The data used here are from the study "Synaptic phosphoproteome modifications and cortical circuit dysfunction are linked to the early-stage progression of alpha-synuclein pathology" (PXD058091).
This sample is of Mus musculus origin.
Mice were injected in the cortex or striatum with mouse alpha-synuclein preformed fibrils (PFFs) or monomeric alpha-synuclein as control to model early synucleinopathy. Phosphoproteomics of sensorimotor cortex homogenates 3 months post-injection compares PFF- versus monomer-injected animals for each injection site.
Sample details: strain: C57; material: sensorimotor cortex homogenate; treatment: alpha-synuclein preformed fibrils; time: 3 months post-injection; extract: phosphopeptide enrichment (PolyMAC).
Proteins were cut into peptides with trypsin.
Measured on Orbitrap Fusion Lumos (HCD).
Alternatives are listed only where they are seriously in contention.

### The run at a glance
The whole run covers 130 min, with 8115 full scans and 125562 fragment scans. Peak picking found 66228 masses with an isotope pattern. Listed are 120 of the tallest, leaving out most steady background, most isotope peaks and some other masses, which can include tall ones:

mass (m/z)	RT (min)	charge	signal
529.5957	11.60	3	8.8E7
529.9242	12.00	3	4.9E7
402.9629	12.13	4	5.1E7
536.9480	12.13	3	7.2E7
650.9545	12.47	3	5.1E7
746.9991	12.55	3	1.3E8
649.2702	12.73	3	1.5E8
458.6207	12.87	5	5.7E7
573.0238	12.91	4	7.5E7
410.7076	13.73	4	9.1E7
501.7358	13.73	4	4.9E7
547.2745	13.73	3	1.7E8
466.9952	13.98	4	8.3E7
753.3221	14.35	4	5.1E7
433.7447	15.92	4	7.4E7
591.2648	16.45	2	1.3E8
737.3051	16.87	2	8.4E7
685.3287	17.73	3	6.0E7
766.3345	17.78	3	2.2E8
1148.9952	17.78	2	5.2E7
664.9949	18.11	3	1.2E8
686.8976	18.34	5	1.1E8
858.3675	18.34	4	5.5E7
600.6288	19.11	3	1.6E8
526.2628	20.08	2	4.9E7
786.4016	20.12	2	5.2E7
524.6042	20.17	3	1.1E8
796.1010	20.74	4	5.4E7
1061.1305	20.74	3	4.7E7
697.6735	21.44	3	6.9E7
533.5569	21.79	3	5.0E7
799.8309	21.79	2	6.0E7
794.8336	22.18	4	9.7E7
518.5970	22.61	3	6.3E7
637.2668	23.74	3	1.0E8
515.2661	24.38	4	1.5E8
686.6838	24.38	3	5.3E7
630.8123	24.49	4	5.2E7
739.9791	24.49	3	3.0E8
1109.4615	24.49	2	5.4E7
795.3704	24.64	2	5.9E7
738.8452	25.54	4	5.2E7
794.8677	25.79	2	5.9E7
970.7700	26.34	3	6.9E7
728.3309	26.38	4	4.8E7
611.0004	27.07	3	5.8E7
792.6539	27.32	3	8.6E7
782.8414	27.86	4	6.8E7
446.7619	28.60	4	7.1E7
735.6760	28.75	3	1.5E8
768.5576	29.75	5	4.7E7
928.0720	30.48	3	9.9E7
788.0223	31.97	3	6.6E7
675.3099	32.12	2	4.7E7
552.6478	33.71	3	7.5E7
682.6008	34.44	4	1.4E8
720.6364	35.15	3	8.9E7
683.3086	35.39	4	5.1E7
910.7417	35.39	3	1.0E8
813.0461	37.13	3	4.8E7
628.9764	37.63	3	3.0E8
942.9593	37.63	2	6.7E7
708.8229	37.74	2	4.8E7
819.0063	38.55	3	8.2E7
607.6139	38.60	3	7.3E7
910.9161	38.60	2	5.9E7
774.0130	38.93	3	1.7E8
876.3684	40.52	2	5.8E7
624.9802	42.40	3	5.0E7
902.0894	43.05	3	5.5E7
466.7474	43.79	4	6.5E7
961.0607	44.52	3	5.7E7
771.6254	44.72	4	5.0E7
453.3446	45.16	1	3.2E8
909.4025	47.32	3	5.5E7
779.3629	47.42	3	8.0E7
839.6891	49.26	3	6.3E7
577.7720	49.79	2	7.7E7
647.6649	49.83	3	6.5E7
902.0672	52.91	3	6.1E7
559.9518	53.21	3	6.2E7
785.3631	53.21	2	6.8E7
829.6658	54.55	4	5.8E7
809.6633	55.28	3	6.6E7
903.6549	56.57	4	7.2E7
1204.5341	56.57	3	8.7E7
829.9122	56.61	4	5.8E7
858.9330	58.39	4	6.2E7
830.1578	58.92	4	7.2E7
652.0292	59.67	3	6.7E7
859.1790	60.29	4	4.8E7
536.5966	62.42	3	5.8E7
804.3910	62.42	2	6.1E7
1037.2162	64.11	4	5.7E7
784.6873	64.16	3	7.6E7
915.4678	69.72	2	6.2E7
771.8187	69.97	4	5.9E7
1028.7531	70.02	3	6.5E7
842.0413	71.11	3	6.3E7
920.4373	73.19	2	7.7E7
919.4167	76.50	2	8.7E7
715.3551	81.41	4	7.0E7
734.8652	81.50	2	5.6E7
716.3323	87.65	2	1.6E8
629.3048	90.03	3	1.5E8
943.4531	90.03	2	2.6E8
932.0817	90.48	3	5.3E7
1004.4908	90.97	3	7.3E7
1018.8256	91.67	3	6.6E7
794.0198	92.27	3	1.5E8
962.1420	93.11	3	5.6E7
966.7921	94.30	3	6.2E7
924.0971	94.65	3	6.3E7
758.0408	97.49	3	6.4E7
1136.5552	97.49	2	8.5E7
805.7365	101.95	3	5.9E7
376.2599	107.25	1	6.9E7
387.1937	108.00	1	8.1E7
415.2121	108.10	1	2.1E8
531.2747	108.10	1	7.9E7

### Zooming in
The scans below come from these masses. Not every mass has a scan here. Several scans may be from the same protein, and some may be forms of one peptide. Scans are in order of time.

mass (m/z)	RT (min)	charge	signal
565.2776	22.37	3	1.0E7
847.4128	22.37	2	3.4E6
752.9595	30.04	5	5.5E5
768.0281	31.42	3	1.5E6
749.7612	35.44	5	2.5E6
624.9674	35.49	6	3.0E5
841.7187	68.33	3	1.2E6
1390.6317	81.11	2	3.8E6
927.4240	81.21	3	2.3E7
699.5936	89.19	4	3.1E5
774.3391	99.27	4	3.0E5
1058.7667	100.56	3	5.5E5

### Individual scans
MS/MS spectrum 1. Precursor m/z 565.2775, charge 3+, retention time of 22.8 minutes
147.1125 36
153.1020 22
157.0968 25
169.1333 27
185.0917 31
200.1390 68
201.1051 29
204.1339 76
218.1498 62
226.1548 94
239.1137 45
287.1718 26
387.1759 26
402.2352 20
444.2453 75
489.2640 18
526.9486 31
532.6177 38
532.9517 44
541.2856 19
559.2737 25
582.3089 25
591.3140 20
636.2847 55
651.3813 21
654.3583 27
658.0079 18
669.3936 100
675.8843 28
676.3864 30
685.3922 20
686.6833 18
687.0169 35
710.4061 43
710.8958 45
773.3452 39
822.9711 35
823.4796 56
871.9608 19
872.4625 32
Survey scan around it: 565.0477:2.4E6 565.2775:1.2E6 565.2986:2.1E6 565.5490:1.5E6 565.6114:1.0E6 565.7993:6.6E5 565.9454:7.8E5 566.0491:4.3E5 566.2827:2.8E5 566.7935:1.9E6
Best candidate: GTQKS[+79.9663]IIIHTSEDGK (good, 85%)
From: Cannabinoid receptor 1 (Cnr1, P47746)
What each peak is: 147.1125 -> y1; 204.1339 -> y2; 636.2847 -> y6; 773.3452 -> y7; 387.1759 -> y7(2+); 591.3140 -> y11-98(2+); 532.6177 -> prec-98(3+); 559.2737 -> prec-18(3+); 532.9517 -> prec-98(3+) isotope

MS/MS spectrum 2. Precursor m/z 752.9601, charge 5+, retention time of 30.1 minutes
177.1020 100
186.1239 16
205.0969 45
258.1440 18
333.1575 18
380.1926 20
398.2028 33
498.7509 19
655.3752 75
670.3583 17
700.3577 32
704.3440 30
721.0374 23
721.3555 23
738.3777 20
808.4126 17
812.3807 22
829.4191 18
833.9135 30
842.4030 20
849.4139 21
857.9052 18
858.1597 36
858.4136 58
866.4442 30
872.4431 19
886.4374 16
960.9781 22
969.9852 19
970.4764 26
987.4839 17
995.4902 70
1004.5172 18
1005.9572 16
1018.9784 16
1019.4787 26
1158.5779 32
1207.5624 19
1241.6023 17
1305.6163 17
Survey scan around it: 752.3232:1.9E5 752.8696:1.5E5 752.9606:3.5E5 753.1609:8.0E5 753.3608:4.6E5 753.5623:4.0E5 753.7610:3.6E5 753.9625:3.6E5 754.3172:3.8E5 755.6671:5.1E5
Best candidate: GFQPSRPTAQQEPDGKPASS[+79.9663]PVIM[+15.9949]ASQTTHKEEK (tentative, 45%) / GFQPSRPTAQQEPDGKPAS[+79.9663]SPVIM[+15.9949]ASQTTHKEEK (speculative, 15%)
From: Coatomer subunit beta' (Copb2, O55029), if the peptide is right
What each peak is (best match): 670.3583 -> y5; 872.4431 -> y7; 1158.5779 -> y10; 1305.6163 -> y11; 1018.9784 -> y18(2+); 205.0969 -> b2; 333.1575 -> b3; 258.1440 -> y2-18; 969.9852 -> y18-98(2+); 704.3440 -> b13-17(2+); 177.1020 -> a2; 398.2028 -> internal PTAQ; 1019.4787 -> y18(2+) isotope

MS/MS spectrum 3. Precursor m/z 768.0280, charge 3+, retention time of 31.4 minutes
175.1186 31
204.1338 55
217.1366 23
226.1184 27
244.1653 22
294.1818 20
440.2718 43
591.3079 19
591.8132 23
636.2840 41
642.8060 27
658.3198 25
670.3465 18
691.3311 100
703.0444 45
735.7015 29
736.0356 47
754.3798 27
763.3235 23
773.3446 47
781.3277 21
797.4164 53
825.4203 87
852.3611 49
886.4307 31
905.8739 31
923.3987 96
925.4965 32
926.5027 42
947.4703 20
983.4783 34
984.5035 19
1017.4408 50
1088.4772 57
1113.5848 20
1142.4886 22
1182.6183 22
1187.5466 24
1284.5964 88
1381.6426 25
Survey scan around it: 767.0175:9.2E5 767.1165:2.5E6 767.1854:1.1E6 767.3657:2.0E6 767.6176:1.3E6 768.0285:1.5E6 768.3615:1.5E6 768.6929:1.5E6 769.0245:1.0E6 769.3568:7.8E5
Relative to scan 1, this peptide measures about 608.25 Da heavier. Shared peaks include that scan's y2, y6 and y7.
Best candidate: MIQRGT[+79.9663]QKS[+79.9663]IIIHTSEDGK (good, 90%)
From: Cannabinoid receptor 1 (Cnr1, P47746)
What each peak is: 204.1338 -> y2; 636.2840 -> y6; 773.3446 -> y7; 886.4307 -> y8; 591.3079 -> y11-98(2+); 797.4164 -> b7-98; 925.4965 -> b8-98; 217.1366 -> a2; 591.8132 -> y11-98(2+) isotope

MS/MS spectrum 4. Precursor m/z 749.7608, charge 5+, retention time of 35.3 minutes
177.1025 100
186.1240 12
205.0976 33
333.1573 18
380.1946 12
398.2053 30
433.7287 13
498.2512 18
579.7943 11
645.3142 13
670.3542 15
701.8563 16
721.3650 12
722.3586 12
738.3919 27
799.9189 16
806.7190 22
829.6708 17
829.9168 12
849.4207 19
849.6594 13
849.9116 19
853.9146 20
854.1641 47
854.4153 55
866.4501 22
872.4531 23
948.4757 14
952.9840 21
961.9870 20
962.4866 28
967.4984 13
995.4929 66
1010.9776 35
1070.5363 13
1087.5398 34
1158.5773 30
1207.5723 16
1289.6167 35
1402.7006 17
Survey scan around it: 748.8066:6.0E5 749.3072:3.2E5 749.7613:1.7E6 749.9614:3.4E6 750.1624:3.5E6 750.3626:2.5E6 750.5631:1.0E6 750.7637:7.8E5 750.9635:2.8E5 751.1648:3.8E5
Best candidate: GFQPSRPTAQQEPDGKPASS[+79.9663]PVIMASQTTHKEEK (fair, 75%) / GFQPSRPTAQQEPDGKPAS[+79.9663]SPVIMASQTTHKEEK (speculative, 15%)
From: Coatomer subunit beta' (Copb2, O55029)
What each peak is (best match): 670.3542 -> y5; 872.4531 -> y7; 1087.5398 -> y9; 1158.5773 -> y10; 579.7943 -> y10(2+); 1289.6167 -> y11; 645.3142 -> y11(2+); 1402.7006 -> y12; 701.8563 -> y12(2+); 799.9189 -> y14(2+); 1010.9776 -> y18(2+); 806.7190 -> y22(3+); 205.0976 -> b2; 333.1573 -> b3; 1070.5363 -> b10; 961.9870 -> y18-98(2+); 854.4153 -> b8-17; 853.9146 -> b16-18(2+); 177.1025 -> a2; 186.1240 -> internal GK; 398.2053 -> internal PTAQ; 962.4866 -> y18-98(2+) isotope

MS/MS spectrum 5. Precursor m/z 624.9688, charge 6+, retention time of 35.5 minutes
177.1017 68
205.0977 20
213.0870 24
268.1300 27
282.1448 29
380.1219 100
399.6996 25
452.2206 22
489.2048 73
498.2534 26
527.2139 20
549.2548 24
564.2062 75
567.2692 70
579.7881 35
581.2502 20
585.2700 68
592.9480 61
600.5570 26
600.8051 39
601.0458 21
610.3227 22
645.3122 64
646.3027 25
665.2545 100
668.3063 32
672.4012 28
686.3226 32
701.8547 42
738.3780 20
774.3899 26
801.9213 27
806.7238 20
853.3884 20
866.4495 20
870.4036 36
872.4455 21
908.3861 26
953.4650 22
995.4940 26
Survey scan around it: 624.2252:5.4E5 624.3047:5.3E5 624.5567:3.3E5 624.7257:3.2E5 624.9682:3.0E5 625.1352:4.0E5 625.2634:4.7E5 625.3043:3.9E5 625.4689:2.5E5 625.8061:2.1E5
Best candidate: GFQPSRPTAQQEPDGKPASS[+79.9663]PVIMASQTTHKEEK (speculative, 35%) / GFQPSRPTAQQEPDGKPAS[+79.9663]SPVIMASQTTHKEEK (speculative, 10%) / GFQPS[+79.9663]RPTAQQEPDGKPASSPVIMASQTTHKEEK (speculative, 10%)
From: Coatomer subunit beta' (Copb2, O55029), if the peptide is right
What each peak is (best match): 872.4455 -> y7; 579.7881 -> y10(2+); 645.3122 -> y11(2+); 701.8547 -> y12(2+); 806.7238 -> y22(3+); 205.0977 -> b2; 177.1017 -> a2

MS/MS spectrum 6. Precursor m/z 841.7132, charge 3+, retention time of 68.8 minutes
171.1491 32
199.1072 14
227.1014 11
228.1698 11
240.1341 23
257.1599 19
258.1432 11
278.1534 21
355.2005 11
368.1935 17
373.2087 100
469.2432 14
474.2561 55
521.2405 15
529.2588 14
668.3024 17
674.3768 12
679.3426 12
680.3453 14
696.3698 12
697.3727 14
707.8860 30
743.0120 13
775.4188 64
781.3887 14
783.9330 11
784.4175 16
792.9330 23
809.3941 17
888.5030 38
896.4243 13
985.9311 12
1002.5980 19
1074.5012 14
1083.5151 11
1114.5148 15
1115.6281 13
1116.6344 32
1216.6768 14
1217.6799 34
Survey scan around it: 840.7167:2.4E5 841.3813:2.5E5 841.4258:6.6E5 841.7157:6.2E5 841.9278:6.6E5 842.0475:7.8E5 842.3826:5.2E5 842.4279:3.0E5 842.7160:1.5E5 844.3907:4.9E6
Best candidate: VVKEDGVM[+15.9949]S[+79.9663]PEKTMDIFNEMK (tentative, 40%) / VVKEDGVMS[+79.9663]PEKTM[+15.9949]DIFNEMK (speculative, 35%) / VVKEDGVMSPEKT[+79.9663]M[+15.9949]DIFNEMK (speculative, 10%)
From: Reticulon-4 (Rtn4, Q99P72)
What each peak is (best match): 278.1534 -> y2; 521.2405 -> y4; 668.3024 -> y5; 781.3887 -> y6; 896.4243 -> y7; 355.2005 -> b7-18(2+); 1074.5012 -> b19-98(2+); 171.1491 -> a2

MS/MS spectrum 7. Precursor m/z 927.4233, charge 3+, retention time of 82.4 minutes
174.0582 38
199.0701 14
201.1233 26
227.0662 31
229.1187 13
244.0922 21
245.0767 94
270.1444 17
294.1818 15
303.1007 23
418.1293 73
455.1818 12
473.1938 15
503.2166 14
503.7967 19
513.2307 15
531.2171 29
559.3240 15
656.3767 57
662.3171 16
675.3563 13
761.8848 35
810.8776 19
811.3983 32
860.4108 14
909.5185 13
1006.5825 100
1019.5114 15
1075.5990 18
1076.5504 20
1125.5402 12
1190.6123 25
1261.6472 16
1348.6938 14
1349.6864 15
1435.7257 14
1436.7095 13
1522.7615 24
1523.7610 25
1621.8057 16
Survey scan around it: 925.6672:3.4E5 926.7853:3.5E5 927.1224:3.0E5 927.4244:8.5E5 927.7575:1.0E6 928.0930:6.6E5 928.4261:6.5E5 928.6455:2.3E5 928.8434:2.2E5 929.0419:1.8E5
Best candidate: [+42.0106]-MEDIDQSSLVSSSADS[+79.9663]PPRPPPAFK (good, 95%)
From: Reticulon-4 (Rtn4, Q99P72)
What each peak is: 294.1818 -> y2; 559.3240 -> y5; 656.3767 -> y6; 1006.5825 -> y9; 503.7967 -> y9(2+); 810.8776 -> y15(2+); 860.4108 -> y16(2+); 1125.5402 -> y21(2+); 174.0582 -> b1; 303.1007 -> b2; 418.1293 -> b3; 531.2171 -> b4; 1075.5990 -> y10-98; 1348.6938 -> y13-98; 1435.7257 -> y14-98; 1522.7615 -> y15-98; 761.8848 -> y15-98(2+); 1076.5504 -> y21-98(2+); 503.2166 -> a4; 201.1233 -> internal SL; 227.0662 -> internal ED-18; 229.1187 -> internal DI; 244.0922 -> internal DQ; 245.0767 -> internal ED; 1349.6864 -> y13-98 isotope; 1523.7610 -> y15-98 isotope

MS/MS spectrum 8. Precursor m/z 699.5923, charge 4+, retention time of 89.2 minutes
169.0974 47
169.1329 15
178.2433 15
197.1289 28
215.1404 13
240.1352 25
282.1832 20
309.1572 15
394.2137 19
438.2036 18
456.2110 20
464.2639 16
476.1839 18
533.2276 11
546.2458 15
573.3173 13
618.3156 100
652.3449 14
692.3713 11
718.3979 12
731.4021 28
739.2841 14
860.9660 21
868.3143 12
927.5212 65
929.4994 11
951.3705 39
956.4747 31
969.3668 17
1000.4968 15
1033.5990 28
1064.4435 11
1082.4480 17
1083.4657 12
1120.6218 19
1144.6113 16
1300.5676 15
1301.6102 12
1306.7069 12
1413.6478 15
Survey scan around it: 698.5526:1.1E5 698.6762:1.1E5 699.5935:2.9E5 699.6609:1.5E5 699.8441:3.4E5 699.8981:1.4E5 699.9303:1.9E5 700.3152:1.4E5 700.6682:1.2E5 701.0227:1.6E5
Best candidate: RGSGS[+79.9663]VDETLFALPAASEPVIPSSAEK (tentative, 45%) / RGS[+79.9663]GSVDETLFALPAASEPVIPSSAEK (tentative, 40%)
From: Reticulon-4 (Rtn4, Q99P72)
What each peak is (best match): 618.3156 -> y6; 731.4021 -> y7; 927.5212 -> y9; 464.2639 -> y9(2+); 739.2841 -> b7; 868.3143 -> b8; 969.3668 -> b9; 1082.4480 -> b10; 1300.5676 -> b12; 1413.6478 -> b13; 951.3705 -> b9-18; 476.1839 -> b9-18(2+); 1064.4435 -> b10-18; 533.2276 -> b10-17(2+); 169.0974 -> internal PA; 169.1329 -> internal PV-28; 197.1289 -> internal PV; 215.1404 -> internal TL; 240.1352 -> internal PAA; 282.1832 -> internal ALP; 456.2110 -> internal PAASE

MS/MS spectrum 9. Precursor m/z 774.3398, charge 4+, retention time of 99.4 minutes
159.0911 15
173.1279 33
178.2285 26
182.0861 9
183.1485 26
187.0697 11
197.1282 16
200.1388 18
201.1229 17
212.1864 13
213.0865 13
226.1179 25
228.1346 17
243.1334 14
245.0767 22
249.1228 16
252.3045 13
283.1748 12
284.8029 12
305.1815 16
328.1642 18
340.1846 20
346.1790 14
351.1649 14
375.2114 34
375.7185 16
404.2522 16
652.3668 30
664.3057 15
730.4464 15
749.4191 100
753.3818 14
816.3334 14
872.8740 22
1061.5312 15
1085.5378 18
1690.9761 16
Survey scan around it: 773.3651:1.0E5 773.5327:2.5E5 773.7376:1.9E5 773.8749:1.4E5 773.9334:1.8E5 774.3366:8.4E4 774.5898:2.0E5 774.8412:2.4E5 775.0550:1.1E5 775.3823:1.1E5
Best candidate: MKES[+79.9663]ETFSDSS[+79.9663]PIEIIDEFPTFVSAK (speculative, 15%) / MKESETFSDS[+79.9663]S[+79.9663]PIEIIDEFPTFVSAK (speculative, 15%) / MKESETFS[+79.9663]DSS[+79.9663]PIEIIDEFPTFVSAK (speculative, 10%) / MKESET[+79.9663]FSDSS[+79.9663]PIEIIDEFPTFVSAK (speculative, 5%)
From: Reticulon-4 (Rtn4, Q99P72), if the peptide is right
What each peak is (best match): 305.1815 -> y3; 404.2522 -> y4; 652.3668 -> y6; 749.4191 -> y7; 375.2114 -> y7(2+); 200.1388 -> y2-18; 201.1229 -> y2-17; 328.1642 -> internal FPT-18; 340.1846 -> internal PIE; 346.1790 -> internal FPT

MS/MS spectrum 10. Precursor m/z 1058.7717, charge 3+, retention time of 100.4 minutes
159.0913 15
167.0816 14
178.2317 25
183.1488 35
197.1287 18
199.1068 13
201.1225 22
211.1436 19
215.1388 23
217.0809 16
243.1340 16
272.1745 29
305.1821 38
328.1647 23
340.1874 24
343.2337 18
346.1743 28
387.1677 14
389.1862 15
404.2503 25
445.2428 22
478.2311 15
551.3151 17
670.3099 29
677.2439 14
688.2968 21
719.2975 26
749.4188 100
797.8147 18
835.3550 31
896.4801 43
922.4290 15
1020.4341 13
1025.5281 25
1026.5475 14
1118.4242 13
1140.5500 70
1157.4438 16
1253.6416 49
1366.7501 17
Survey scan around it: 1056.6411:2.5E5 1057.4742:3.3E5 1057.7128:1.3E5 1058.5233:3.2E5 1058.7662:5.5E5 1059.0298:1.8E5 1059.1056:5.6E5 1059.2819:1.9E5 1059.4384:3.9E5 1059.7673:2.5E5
Best candidate: MKES[+79.9663]ETFSDS[+79.9663]S[+79.9663]PIEIIDEFPTFVSAK (speculative, 25%) / MKES[+79.9663]ETFS[+79.9663]DSS[+79.9663]PIEIIDEFPTFVSAK (speculative, 15%) / MKESET[+79.9663]FSDS[+79.9663]S[+79.9663]PIEIIDEFPTFVSAK (speculative, 15%) / MKESETFS[+79.9663]DS[+79.9663]S[+79.9663]PIEIIDEFPTFVSAK (speculative, 15%)
From: Reticulon-4 (Rtn4, Q99P72), if the peptide is right
What each peak is (best match): 305.1821 -> y3; 404.2503 -> y4; 551.3151 -> y5; 749.4188 -> y7; 896.4801 -> y8; 1025.5281 -> y9; 1140.5500 -> y10; 1253.6416 -> y11; 1366.7501 -> y12; 1020.4341 -> y17(2+); 389.1862 -> b3; 201.1225 -> y2-17; 688.2968 -> b6-98; 835.3550 -> b7-98; 183.1488 -> internal PI-28; 199.1068 -> internal PT; 211.1436 -> internal PI; 215.1388 -> internal IE-28; 243.1340 -> internal IE; 328.1647 -> internal FPT-18; 340.1874 -> internal PIE; 346.1743 -> internal FPT; 445.2428 -> internal PTFV

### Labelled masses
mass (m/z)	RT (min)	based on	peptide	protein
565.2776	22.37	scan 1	GTQKS[+79.9663]IIIHTSEDGK	Cnr1
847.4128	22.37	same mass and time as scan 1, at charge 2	GTQKS[+79.9663]IIIHTSEDGK	Cnr1
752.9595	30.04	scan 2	GFQPSRPTAQQEPDGKPASS[+79.9663]PVIM[+15.9949]ASQTTHKEEK (only a guess)	Copb2, if the peptide is right
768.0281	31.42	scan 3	MIQRGT[+79.9663]QKS[+79.9663]IIIHTSEDGK	Cnr1
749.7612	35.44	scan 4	GFQPSRPTAQQEPDGKPASS[+79.9663]PVIMASQTTHKEEK (site uncertain)	Copb2
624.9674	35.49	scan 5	GFQPSRPTAQQEPDGKPASS[+79.9663]PVIMASQTTHKEEK (only a guess)	Copb2, if the peptide is right
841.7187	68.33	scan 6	VVKEDGVM[+15.9949]S[+79.9663]PEKTMDIFNEMK (site uncertain)	Rtn4
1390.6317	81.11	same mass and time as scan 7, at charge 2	[+42.0106]-MEDIDQSSLVSSSADS[+79.9663]PPRPPPAFK	Rtn4
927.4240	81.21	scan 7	[+42.0106]-MEDIDQSSLVSSSADS[+79.9663]PPRPPPAFK	Rtn4
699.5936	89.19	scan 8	RGSGS[+79.9663]VDETLFALPAASEPVIPSSAEK (site uncertain)	Rtn4
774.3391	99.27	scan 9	MKES[+79.9663]ETFSDSS[+79.9663]PIEIIDEFPTFVSAK (only a guess)	Rtn4, if the peptide is right
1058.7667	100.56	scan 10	MKES[+79.9663]ETFSDS[+79.9663]S[+79.9663]PIEIIDEFPTFVSAK (only a guess)	Rtn4, if the peptide is right

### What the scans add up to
- Scans 1 and 3: 2 peptides of Cannabinoid receptor 1 (Cnr1, P47746). These scans cover residues 309-327 of its 473 residues.
- Scans 6, 7 and 8: 3 peptides of Reticulon-4 (Rtn4, Q99P72). These scans cover residues 1-25, 163-189 and 336-356 of its 1162 residues. Scans 9 and 10 may belong here too.